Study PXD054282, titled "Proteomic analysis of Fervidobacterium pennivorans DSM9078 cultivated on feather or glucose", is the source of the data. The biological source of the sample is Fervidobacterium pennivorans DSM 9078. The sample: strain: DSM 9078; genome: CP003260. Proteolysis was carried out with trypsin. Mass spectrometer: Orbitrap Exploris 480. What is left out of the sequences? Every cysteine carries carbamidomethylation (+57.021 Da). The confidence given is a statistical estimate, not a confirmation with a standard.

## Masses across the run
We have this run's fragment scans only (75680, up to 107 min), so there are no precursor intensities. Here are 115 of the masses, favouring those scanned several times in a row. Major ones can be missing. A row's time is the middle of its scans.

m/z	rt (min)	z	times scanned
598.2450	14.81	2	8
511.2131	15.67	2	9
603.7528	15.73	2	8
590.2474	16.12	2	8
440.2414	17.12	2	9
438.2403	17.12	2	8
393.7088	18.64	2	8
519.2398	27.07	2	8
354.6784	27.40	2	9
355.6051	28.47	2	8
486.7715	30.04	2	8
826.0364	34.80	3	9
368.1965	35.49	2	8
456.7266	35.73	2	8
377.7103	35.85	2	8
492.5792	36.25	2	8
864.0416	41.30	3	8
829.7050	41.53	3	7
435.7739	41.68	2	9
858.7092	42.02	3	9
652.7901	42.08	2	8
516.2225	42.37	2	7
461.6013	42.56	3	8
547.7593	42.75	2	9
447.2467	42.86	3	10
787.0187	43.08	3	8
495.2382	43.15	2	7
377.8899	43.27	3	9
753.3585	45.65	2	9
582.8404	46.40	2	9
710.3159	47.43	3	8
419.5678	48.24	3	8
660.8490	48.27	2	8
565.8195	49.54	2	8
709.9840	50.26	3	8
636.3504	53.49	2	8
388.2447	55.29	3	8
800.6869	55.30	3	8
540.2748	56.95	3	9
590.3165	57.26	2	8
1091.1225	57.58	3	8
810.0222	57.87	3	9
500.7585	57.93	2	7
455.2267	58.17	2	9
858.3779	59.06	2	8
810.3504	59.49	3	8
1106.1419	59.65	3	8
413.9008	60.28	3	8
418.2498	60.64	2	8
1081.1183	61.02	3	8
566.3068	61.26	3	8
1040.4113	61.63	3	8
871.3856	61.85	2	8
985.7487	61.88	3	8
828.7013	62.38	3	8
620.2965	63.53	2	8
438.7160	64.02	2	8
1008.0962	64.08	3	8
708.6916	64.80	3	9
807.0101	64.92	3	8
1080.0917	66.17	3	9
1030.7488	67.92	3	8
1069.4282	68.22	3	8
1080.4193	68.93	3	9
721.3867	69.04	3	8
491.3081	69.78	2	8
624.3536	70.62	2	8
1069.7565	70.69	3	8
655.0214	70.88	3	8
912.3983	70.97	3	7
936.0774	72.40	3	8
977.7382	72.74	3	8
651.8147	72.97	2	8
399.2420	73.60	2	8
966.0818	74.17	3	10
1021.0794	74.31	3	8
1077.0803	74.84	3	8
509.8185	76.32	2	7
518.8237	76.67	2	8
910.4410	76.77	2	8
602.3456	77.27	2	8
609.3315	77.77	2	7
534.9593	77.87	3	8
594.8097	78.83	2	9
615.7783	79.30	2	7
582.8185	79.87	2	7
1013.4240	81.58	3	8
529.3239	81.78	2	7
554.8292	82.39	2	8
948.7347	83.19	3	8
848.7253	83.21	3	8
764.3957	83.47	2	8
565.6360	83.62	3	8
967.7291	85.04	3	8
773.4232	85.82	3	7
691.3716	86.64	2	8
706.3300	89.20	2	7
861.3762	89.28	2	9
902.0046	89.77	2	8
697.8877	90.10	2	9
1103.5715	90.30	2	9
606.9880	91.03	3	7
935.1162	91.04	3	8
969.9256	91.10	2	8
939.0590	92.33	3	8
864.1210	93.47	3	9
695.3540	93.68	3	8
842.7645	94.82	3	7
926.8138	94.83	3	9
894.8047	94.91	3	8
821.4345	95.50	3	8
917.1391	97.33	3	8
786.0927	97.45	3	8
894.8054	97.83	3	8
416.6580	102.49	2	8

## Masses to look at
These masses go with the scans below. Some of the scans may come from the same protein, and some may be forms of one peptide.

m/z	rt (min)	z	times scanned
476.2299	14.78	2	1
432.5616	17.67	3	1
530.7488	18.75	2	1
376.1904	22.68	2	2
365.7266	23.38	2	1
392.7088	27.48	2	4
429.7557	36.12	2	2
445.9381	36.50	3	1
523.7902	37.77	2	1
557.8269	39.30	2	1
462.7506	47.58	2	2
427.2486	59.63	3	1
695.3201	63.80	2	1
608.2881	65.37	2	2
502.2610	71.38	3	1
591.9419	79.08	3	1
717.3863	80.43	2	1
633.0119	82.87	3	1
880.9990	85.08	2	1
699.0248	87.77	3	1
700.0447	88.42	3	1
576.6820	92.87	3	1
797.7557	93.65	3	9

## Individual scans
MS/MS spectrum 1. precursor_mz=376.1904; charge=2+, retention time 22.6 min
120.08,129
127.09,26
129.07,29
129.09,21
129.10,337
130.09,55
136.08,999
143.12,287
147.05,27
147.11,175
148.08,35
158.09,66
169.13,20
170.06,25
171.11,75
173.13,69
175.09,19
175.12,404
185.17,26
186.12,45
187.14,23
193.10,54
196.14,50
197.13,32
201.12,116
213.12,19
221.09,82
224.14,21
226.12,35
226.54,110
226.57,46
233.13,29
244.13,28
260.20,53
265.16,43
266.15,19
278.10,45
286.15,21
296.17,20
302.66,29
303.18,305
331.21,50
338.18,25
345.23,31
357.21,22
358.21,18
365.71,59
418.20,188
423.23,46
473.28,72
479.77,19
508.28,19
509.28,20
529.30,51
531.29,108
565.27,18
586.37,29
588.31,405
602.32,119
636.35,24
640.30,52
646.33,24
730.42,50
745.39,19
What each peak is:
175.12  y1
303.18  y3
418.20  y4
531.29  y5
266.15  y5++
588.31  y6
221.09  b2
158.09  y1-NH3
286.15  y3-NH3
193.10  a2
129.07  int(GA)
136.08  immonium Y
Best hit: YGIDGAR (prob. 0.95)
Likely also present: AVLDKEQGLR, charge 3, m/z 376.88; its peaks: b2 171.11, y3 345.23, y4 473.28, y5 602.32, y6 730.42

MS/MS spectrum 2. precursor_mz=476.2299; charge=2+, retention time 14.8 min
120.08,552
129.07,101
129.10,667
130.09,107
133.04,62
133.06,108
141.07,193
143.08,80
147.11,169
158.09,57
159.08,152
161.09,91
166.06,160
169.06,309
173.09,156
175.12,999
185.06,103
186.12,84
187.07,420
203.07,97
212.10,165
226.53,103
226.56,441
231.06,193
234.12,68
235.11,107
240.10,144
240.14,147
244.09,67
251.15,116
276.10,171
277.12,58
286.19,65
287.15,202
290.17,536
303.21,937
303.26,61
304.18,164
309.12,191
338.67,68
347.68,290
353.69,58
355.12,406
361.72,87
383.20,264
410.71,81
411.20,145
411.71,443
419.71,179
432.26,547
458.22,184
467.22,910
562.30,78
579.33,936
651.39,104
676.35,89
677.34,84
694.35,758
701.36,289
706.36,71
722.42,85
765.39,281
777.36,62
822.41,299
What each peak is:
175.12  y1
303.21  y2
432.26  y3
579.33  y4
290.17  y4++
694.35  y5
347.68  y5++
765.39  y6
383.20  y6++
822.41  y7
411.71  y7++
187.07  b2
158.09  y1-NH3
286.19  y2-NH3
562.30  y4-NH3
676.35  y5-H2O
338.67  y5-H2O++
169.06  b2-H2O
240.10  b3-H2O
355.12  b4-H2O
159.08  a2
467.22  precursor-H2O++
129.07  int(GA)
244.09  int(GAD)
277.12  int(FE)
120.08  immonium F
Best hit: EGADFEKR (prob. 0.99)

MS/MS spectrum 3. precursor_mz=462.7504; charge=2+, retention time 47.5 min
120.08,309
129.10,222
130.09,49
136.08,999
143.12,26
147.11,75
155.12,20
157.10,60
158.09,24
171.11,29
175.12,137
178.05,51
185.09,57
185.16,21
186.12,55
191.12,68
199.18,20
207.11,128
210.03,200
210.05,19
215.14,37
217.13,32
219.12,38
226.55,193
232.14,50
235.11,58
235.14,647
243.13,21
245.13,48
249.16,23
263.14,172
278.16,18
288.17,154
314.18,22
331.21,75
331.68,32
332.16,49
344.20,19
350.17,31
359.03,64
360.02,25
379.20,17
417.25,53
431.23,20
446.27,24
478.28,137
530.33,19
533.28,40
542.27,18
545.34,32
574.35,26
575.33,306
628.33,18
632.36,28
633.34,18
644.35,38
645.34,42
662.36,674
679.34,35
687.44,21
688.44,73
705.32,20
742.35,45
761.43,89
What each peak is:
175.12  y1
232.14  y2
331.21  y3
478.28  y4
575.33  y5
288.17  y5++
662.36  y6
331.68  y6++
761.43  y7
263.14  b2
350.17  b3
158.09  y1-NH3
314.18  y3-NH3
644.35  y6-H2O
645.34  y6-NH3
245.13  b2-H2O
332.16  b3-H2O
235.14  a2
129.10  int(VG-CO)
157.10  int(VG)
185.09  int(SP)
344.20  int(PFV)
431.23  int(VSPF)
120.08  immonium F
136.08  immonium Y
Best hit: YVSPFVGR (prob. 0.99)

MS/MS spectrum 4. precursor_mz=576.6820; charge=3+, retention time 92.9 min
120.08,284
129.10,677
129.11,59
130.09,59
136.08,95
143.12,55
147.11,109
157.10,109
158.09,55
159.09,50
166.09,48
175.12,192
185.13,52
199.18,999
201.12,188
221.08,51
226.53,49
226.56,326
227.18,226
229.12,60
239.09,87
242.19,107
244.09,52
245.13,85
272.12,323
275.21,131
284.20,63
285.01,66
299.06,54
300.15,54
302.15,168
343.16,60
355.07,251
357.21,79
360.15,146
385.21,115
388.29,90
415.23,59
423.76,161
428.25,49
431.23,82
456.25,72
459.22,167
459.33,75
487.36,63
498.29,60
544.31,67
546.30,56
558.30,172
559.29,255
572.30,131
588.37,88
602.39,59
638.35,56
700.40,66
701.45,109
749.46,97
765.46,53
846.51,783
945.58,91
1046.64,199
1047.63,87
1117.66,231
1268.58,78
What each peak is:
147.11  y1
275.21  y2
388.29  y3
487.36  y4
602.39  y5
749.46  y6
846.51  y7
423.76  y7++
945.58  y8
1117.66  y10
227.18  b2
284.20  b3
498.29  b5
129.10  y1-H2O
130.09  y1-NH3
765.46  b8-H2O
199.18  a2
157.10  int(GV)
185.13  int(IA)
201.12  int(TV)
229.12  int(DI)
242.19  int(LK)
245.13  int(PF)
272.12  int(GVD)
300.15  int(DIA)
360.15  int(PFD)
385.21  int(IGVD)
459.22  int(VPFD)
572.30  int(PFDVL)
700.40  int(PFDVLK)
120.08  immonium F
Best hit: LIGVDIATVPFDVLKK (prob. 0.99)

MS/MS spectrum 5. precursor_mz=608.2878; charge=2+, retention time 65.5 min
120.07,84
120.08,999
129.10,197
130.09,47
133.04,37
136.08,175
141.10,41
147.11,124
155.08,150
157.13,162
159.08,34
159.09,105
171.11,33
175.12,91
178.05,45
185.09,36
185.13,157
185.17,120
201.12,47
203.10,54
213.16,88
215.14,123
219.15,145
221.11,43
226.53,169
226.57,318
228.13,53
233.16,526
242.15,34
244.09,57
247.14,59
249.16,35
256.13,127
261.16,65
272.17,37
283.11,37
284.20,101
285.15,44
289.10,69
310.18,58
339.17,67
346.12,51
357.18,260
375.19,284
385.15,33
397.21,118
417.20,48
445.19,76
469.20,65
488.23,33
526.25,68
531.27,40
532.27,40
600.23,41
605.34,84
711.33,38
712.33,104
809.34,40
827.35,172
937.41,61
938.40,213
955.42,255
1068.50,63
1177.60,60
What each peak is:
147.11  y1
310.18  y2
397.21  y3
526.25  y4
712.33  y5
827.35  y6
955.42  y7
1068.50  y8
261.16  b2
129.10  y1-H2O
130.09  y1-NH3
809.34  y6-H2O
937.41  y7-H2O
469.20  y7-H2O++
233.16  a2
242.15  int(LQ)
244.09  int(QD)
357.18  int(LQD)
120.08  immonium F
136.08  immonium Y
159.09  immonium W
Best hit: FLQDWESYK (prob. 0.99)

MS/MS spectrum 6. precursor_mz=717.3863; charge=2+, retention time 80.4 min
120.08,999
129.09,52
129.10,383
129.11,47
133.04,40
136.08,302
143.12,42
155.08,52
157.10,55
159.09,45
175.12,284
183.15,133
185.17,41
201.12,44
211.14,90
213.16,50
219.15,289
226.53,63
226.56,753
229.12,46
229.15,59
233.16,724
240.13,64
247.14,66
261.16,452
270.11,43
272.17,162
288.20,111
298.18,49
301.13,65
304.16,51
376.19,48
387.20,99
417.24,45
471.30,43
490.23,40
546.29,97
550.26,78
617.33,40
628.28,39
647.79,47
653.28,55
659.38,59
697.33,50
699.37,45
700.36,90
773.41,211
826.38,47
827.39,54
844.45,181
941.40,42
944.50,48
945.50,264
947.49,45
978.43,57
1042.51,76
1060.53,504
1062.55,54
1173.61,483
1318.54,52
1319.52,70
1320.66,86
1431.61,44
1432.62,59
What each peak is:
175.12  y1
288.20  y2
417.24  y3
546.29  y4
659.38  y5
773.41  y6
844.45  y7
945.50  y8
1060.53  y9
1173.61  y10
261.16  b2
1042.51  y9-H2O
233.16  a2
201.12  int(LD-CO)
229.12  int(LD)
376.19  int(FLD)
120.08  immonium F
129.11  immonium R
Best hit: IFLDTANLEEIR (prob. 0.99)
Likely also present: FVGVGEKIDDFDEFYPDR, charge 3, m/z 716.67; its peaks: b2 247.14, b3 304.16, y3 387.20, y4 550.26, y5 697.33, y6 826.38, y7 941.40

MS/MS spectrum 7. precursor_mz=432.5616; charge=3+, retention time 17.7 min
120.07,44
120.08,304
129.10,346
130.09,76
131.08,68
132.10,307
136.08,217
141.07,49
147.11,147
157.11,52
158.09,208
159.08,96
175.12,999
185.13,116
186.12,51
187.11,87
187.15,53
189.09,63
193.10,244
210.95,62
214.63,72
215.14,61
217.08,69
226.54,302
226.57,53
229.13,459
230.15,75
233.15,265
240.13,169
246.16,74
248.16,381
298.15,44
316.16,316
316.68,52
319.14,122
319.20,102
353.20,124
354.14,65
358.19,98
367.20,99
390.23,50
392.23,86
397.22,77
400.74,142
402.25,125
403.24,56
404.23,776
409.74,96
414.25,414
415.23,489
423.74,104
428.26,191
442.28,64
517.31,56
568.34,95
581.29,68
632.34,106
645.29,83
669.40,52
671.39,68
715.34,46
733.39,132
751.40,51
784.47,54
What each peak is:
175.12  y1
428.26  y4
214.63  y4++
671.39  y6
784.47  y7
159.08  b2
157.11  y1-H2O
158.09  y1-NH3
141.07  b2-H2O
131.08  a2
Best hit: GTDTHIKDPVGR (prob. 0.60); none of these (prob. 0.40)

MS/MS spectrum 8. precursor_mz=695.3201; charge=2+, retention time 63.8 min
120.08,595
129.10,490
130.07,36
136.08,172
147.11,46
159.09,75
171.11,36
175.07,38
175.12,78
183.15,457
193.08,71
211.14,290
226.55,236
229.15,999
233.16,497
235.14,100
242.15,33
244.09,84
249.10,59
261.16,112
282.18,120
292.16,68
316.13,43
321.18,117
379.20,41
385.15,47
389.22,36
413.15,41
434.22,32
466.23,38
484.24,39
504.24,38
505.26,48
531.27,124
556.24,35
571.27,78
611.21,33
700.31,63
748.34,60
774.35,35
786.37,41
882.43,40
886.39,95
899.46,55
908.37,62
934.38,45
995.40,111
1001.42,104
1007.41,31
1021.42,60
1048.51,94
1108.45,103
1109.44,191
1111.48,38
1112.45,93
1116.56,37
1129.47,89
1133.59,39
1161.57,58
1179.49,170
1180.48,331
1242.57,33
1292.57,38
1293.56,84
Against scan 5, this peptide measures about 174.06 Da heavier. Shared peaks include scan 5's b2. Moved by the same mass: that scan's y1 to 321.18 (y3 here), y2 to 484.24 (y4 here), y3 to 571.27 (y5 here), y4 to 700.31 (y6 here), y5 to 886.39 (y7 here).
What each peak is:
193.08  y2
321.18  y3
484.24  y4
571.27  y5
700.31  y6
886.39  y7
1001.42  y8
1129.47  y9
1242.57  y10
261.16  b2
389.22  b3
504.24  b4
175.07  y2-H2O
466.23  y4-H2O
1111.48  y9-H2O
1112.45  y9-NH3
556.24  y9-H2O++
233.16  a2
379.20  int(SYK)
120.08  immonium F
136.08  immonium Y
159.09  immonium W
Best hit: FLQDWESYKSS (prob. 0.99)

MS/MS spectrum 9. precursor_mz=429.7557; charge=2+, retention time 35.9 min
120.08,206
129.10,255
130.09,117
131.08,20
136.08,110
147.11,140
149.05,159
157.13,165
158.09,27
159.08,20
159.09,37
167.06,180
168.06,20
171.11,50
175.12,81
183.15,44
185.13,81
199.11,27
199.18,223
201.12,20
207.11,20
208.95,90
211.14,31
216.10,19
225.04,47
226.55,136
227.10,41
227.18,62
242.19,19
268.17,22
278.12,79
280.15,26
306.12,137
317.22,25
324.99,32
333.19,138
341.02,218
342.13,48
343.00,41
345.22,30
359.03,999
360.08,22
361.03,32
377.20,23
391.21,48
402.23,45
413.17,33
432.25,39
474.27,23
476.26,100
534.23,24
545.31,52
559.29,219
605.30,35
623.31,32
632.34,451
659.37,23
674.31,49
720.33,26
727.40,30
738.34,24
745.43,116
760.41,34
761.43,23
What each peak is:
175.12  y1
345.22  y3
474.27  y4
545.31  y5
632.34  y6
227.18  b2
158.09  y1-NH3
727.40  y7-H2O
199.18  a2
Best hit: ILSAEGIR (prob. 0.99)

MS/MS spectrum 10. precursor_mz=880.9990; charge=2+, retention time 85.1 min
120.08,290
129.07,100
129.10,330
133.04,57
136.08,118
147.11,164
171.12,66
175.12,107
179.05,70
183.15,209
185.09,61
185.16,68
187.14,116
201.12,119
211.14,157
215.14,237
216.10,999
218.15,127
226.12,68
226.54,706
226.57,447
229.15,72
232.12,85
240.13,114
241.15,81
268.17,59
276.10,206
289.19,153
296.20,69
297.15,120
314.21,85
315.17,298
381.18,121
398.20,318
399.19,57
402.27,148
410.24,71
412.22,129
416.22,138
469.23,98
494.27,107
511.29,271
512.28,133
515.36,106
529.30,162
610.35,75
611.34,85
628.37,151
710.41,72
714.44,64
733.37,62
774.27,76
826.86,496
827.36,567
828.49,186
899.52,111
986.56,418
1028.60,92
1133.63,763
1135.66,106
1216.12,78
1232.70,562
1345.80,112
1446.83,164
What each peak is:
147.11  y1
218.15  y2
289.19  y3
402.27  y4
714.44  y7
828.49  y8
899.52  y9
986.56  y10
1133.63  y11
1232.70  y12
1345.80  y13
1446.83  y14
216.10  b2
315.17  b3
416.22  b4
529.30  b5
628.37  b6
129.10  y1-H2O
201.12  y2-NH3
297.15  b3-H2O
398.20  b4-H2O
511.29  b5-H2O
512.28  b5-NH3
610.35  b6-H2O
611.34  b6-NH3
187.14  int(TL-CO)
215.14  int(TL)
296.20  int(VTL-H2O)
314.21  int(VTL)
120.08  immonium F
Best hit: TNVTLVFSANQALLAAK (prob. 0.99)

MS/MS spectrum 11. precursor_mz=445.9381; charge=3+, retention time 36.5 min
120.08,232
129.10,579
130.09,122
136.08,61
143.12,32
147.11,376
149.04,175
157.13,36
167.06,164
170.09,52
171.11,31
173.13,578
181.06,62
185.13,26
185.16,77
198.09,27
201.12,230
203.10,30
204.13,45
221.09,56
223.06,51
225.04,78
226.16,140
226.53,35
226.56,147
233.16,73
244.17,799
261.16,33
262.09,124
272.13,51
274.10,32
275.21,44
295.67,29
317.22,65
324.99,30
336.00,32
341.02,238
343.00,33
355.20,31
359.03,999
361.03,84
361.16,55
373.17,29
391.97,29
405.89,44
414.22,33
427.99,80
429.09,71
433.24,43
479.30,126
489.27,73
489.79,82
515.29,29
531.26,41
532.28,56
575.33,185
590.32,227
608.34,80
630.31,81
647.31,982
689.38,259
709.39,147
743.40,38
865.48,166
What each peak is:
147.11  y1
489.27  b9++
129.10  y1-H2O
130.09  y1-NH3
Best hit: KLAAIDEHVVIK (prob. 0.60); none of these (prob. 0.40)
Likely also present: NM(ox)VIGVTEGFKK, charge 3, m/z 446.91; its peaks: b2 262.09, y2 275.21, b3 361.16, y4 479.30, b5 531.26, y6 709.39, y8 865.48

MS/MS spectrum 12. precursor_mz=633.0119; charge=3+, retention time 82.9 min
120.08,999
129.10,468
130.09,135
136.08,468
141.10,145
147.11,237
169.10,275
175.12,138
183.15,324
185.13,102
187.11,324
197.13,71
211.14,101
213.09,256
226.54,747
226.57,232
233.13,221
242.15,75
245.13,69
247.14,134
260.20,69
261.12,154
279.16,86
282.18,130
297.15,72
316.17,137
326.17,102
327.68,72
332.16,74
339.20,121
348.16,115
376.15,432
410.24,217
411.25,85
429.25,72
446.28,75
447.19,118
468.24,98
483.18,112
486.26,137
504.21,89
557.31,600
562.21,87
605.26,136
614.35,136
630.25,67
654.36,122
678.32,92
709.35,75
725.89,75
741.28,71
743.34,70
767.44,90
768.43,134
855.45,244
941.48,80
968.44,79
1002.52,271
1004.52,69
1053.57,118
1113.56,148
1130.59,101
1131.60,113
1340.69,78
What each peak is:
147.11  y1
260.20  y2
768.43  y6
855.45  y7
1002.52  y8
1130.59  y9
245.13  b2
316.17  b3
429.25  b4
557.31  b5
654.36  b6
767.44  b7
129.10  y1-H2O
130.09  y1-NH3
1113.56  y9-NH3
725.89  y12-H2O++
282.18  int(PAI)
339.20  int(IQP)
410.24  int(PAIQ)
483.18  int(SEEH)
120.08  immonium F
1131.60  y9 iso1
Best hit: FPAIQPLQFSEEHILK (prob. 0.98)

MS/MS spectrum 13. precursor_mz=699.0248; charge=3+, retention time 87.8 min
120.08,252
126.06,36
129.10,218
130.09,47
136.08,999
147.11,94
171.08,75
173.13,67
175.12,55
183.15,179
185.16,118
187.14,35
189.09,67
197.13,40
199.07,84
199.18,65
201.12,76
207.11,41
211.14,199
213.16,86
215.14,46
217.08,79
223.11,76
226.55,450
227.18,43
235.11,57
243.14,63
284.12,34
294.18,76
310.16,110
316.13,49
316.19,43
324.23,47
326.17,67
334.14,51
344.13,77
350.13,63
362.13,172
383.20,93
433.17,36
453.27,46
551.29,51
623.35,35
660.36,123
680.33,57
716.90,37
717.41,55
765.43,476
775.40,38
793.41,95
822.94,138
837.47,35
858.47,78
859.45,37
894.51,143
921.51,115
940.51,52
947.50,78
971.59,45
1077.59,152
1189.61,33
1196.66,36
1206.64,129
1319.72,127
What each peak is:
147.11  y1
294.18  y2
551.29  y4
680.33  y5
793.41  y6
921.51  y7
1077.59  y9
1206.64  y10
1319.72  y11
660.36  y11++
716.90  y12++
765.43  y13++
822.94  y14++
858.47  y15++
217.08  b2
129.10  y1-H2O
130.09  y1-NH3
775.40  y6-H2O
1189.61  y10-NH3
199.07  b2-H2O
362.13  b3-H2O
433.17  b4-H2O
189.09  a2
183.15  int(PL-CO)
199.18  int(LL-CO)
207.11  int(YA-CO)
211.14  int(PL)
215.14  int(LE-CO)
227.18  int(LL)
235.11  int(YA)
243.14  int(LE)
284.12  int(ADP)
324.23  int(PLL)
326.17  int(DPL)
350.13  int(YAD)
453.27  int(PLLE)
120.08  immonium F
136.08  immonium Y
Best hit: ESYADPLLEGVKLEEQFK (prob. 0.99)

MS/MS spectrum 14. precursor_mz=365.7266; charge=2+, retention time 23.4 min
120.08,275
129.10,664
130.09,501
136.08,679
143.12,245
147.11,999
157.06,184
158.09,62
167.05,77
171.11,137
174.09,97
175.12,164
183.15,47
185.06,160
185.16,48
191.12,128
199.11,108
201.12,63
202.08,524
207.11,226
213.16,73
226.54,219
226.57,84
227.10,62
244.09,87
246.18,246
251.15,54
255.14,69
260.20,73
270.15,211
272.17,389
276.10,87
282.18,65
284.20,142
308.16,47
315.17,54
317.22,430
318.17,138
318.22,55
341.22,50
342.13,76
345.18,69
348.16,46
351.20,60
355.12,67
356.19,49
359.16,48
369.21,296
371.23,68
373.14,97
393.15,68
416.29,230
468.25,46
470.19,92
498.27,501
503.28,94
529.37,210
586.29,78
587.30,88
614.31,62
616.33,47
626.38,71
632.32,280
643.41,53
What each peak is:
147.11  y1
246.18  y2
317.22  y3
416.29  y4
529.37  y5
643.41  y6
202.08  b2
315.17  b3
129.10  y1-H2O
130.09  y1-NH3
626.38  y6-NH3
185.06  b2-NH3
468.25  b5-NH3
174.09  a2
284.20  int(LVA)
Best hit: SNLVAVK (prob. 0.99)

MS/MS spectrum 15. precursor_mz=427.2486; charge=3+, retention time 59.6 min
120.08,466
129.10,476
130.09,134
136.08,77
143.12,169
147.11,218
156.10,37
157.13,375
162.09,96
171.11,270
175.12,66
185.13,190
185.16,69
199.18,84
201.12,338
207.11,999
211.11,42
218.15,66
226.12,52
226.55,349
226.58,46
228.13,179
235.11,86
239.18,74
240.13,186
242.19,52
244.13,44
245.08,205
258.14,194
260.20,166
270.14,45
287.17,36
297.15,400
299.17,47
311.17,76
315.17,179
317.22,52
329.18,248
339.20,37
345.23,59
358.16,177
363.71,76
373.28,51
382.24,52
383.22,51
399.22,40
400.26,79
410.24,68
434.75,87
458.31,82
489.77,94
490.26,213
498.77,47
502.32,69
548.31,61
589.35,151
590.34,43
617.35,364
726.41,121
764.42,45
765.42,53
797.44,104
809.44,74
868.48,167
What each peak is:
175.12  y1
345.23  y3
458.31  y4
589.35  y5
726.41  y6
363.71  y6++
797.44  y7
399.22  y7++
868.48  y8
434.75  y8++
498.77  y9++
548.31  y10++
185.13  b2
490.26  y9-NH3++
157.13  a2
Best hit: ALVQAAHMLGIR (prob. 0.50); ALVQAAHMIGIR (prob. 0.50)
Mass alone cannot separate the I and L versions.
Likely also present: SFDELLK, charge 2, m/z 426.23; its peaks: y1 147.11, b2 235.11, y2 260.20, y3 373.28, y4 502.32, y5 617.35, y6 764.42

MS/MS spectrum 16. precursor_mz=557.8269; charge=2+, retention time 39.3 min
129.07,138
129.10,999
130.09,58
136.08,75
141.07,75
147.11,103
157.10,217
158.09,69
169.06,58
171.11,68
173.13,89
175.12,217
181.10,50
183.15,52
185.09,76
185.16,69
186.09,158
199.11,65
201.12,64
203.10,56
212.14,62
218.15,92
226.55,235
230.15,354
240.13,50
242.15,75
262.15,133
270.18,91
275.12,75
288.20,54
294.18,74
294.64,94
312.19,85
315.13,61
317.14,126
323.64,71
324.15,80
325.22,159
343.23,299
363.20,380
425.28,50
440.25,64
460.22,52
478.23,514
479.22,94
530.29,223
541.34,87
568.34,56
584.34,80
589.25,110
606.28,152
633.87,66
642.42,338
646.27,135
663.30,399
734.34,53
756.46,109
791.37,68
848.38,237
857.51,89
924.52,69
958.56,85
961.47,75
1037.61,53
What each peak is:
147.11  y1
218.15  y2
642.42  y6
756.46  y7
857.51  y8
958.56  y9
157.10  b2
130.09  y1-NH3
201.12  y2-NH3
240.13  b3-H2O
129.10  a2
230.15  a3
294.18  int(PTL-H2O)
312.19  int(PTL)
425.28  int(PTLI)
Best hit: GVTTNPTLIAK (prob. 0.99)

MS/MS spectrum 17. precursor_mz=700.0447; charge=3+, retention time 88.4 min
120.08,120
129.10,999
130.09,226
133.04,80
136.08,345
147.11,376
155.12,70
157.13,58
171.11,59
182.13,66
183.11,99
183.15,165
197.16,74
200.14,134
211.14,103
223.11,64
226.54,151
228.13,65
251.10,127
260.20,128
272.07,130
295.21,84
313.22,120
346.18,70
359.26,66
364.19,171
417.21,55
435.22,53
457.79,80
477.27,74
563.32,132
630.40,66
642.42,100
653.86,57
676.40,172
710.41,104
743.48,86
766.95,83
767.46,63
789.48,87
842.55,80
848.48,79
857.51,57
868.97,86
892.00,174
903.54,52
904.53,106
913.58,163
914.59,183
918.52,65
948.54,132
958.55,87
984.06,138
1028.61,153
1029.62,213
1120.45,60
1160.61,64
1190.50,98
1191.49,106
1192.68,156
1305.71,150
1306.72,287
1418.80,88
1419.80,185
Compared with scan 16, the neutral mass is about 983.47 Da heavier. The peaks in common include scan 16's y1, y6, y8 and y9.
What each peak is:
147.11  y1
642.42  y6
857.51  y8
958.55  y9
129.10  y1-H2O
130.09  y1-NH3
Best hit: QGVEWGIVDGVTTNPTLIAK (prob. 0.60); none of these (prob. 0.40)
Likely also present: KAISYIINYDAVIRDVLK, charge 3, m/z 698.74; its peaks: b2 200.14, y2 260.20, b3 313.22, y3 359.26, b5 563.32, y5 630.40, b6 676.40, y6 743.48, b7 789.48, y7 842.55, y8 913.58, y9 1028.61, y11 1305.71, y12 1418.80

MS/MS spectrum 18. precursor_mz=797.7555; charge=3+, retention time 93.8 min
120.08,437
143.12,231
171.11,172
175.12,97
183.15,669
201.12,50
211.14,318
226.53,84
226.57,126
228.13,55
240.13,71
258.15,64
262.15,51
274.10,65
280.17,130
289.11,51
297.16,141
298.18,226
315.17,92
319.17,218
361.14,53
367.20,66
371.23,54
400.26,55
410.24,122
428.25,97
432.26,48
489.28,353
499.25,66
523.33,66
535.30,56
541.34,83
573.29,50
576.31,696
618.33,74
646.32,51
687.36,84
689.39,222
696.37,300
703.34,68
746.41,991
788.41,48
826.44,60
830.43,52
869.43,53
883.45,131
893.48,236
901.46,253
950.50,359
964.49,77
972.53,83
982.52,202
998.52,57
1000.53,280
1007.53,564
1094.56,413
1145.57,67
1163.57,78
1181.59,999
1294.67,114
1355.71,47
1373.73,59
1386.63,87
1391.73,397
What each peak is: -
Best hit: unidentified

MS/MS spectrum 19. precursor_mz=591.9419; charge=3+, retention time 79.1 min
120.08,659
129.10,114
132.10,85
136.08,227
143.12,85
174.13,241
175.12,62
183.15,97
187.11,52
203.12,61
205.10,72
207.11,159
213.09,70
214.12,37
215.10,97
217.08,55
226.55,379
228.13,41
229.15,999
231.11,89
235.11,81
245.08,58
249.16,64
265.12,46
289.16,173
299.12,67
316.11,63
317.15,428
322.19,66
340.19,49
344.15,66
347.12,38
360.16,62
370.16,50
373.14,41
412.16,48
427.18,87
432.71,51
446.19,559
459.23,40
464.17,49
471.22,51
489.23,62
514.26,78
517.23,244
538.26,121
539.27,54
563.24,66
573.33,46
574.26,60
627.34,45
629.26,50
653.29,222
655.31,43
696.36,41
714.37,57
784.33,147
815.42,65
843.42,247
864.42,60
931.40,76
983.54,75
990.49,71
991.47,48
What each peak is:
175.12  y1
322.19  y2
538.26  y4
653.29  y5
784.33  y6
931.40  y7
514.26  b4
627.34  b5
714.37  b6
843.42  b7
990.49  b8
696.36  b6-H2O
815.42  a7
120.08  immonium F
Best hit: IRDEISEFMDSEFR (prob. 0.99)

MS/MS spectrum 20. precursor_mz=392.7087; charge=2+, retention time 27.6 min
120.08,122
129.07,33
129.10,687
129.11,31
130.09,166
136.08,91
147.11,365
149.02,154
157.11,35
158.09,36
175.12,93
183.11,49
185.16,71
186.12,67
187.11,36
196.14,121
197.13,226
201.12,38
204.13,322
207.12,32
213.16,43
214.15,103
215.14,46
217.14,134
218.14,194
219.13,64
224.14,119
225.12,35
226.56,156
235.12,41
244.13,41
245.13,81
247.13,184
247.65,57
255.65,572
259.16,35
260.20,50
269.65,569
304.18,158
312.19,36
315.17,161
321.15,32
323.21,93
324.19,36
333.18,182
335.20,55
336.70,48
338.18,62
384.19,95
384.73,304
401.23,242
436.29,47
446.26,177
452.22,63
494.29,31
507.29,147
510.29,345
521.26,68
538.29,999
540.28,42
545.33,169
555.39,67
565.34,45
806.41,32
What each peak is: -
Best hit: not identified

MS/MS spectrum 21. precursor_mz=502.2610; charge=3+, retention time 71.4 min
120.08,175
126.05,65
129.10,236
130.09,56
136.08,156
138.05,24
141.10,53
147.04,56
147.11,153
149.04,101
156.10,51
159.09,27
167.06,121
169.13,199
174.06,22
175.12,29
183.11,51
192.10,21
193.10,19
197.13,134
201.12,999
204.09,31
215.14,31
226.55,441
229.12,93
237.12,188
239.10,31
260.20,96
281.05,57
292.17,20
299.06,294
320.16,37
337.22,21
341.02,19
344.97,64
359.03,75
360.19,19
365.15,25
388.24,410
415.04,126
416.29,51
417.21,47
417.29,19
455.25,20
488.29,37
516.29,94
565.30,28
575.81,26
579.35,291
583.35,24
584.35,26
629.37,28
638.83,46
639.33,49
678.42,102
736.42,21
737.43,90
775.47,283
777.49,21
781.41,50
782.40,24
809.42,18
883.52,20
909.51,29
What each peak is:
147.11  y1
260.20  y2
781.41  y7
909.51  y8
455.25  y8++
565.30  y10++
638.83  y11++
229.12  b2
129.10  y1-H2O
130.09  y1-NH3
201.12  a2
120.08  immonium F
136.08  immonium Y
639.33  y11++ iso1
Best hit: DIFGYKESGTFLK (prob. 0.85); none of these (prob. 0.15)

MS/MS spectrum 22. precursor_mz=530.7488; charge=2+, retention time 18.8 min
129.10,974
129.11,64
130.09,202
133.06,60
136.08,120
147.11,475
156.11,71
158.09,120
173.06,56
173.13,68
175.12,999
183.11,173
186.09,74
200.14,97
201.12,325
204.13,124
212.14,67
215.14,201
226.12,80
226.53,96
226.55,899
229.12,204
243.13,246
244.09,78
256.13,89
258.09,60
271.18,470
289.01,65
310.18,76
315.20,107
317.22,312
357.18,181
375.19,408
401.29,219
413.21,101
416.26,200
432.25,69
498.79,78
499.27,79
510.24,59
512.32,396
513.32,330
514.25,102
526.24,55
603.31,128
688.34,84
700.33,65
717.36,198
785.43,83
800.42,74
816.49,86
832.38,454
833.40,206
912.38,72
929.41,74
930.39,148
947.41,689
What each peak is:
147.11  y1
317.22  y3
432.25  y4
603.31  y6
717.36  y7
832.38  y8
947.41  y9
229.12  b2
129.10  y1-H2O
130.09  y1-NH3
700.33  y7-NH3
929.41  y9-H2O
930.39  y9-NH3
201.12  a2
Best hit: IDDNGNDGLK (prob. 0.99)

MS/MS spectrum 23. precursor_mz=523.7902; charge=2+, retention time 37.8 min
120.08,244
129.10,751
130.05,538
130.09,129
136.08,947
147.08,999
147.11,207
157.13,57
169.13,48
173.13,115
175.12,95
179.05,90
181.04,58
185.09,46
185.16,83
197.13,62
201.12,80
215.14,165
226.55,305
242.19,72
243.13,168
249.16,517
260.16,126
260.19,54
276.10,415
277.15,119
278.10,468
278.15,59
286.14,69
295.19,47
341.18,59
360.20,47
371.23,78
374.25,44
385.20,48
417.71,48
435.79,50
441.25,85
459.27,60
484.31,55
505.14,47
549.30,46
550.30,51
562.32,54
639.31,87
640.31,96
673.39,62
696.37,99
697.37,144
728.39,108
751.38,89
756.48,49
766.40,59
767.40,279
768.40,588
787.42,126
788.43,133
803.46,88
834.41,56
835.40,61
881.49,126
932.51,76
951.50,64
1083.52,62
What each peak is: -
Best hit: unassigned

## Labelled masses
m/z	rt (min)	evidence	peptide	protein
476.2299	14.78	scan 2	EGADFEKR	tal
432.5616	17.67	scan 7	GTDTHIKDPVGR (uncertain)	Deacetylase, histone deacetylase/acetoin utilization protein (H9UC59), if the peptide is right
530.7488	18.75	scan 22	IDDNGNDGLK	tal
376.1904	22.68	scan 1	YGIDGAR	Glycosidase (H9UDA4)
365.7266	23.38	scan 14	SNLVAVK	Deacetylase, histone deacetylase/acetoin utilization protein (H9UC59)
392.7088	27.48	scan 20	not assigned	-
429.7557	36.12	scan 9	ILSAEGIR	tal
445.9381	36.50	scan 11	KLAAIDEHVVIK (uncertain)	tal, if the peptide is right
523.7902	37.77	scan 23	not assigned	-
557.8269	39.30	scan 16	GVTTNPTLIAK	tal
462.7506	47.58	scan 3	YVSPFVGR	tal
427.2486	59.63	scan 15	ALVQAAHMLGIR (I or L uncertain)	Glycosidase (H9UDA4)
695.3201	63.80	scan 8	FLQDWESYKSS	tal
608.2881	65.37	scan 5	FLQDWESYK	tal
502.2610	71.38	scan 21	DIFGYKESGTFLK	Glycosidase (H9UDA4)
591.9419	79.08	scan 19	IRDEISEFMDSEFR	Glycosidase (H9UDA4)
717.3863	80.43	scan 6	IFLDTANLEEIR	tal
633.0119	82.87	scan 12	FPAIQPLQFSEEHILK	Deacetylase, histone deacetylase/acetoin utilization protein (H9UC59)
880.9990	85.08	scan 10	TNVTLVFSANQALLAAK	tal
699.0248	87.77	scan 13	ESYADPLLEGVKLEEQFK	Glycosidase (H9UDA4)
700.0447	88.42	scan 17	QGVEWGIVDGVTTNPTLIAK (uncertain)	tal, if the peptide is right
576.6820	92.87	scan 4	LIGVDIATVPFDVLKK	tal
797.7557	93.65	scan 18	not assigned	-

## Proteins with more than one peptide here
- Scans 1, 13, 15, 19 and 21: 5 peptides of Glycosidase (Ferpe_1425, H9UDA4). These scans cover residues 111-123, 170-199, 379-385 and 565-578 of its 668 residues.
- Scans 2, 3, 4, 5, 6, 8, 9, 10, 16 and 22: 10 peptides of Probable transaldolase (tal, H9UEJ5). These scans cover residues 3-14, 24-42, 96-120, 125-142, 176-191 and 205-215 of its 217 residues. Scans 11 and 17 may belong here too.
- Scans 12 and 14: 2 peptides of Deacetylase, histone deacetylase/acetoin utilization protein (Ferpe_0993, H9UC59). These scans cover residues 51-66 and 312-318 of its 327 residues. Scan 7 may belong here too.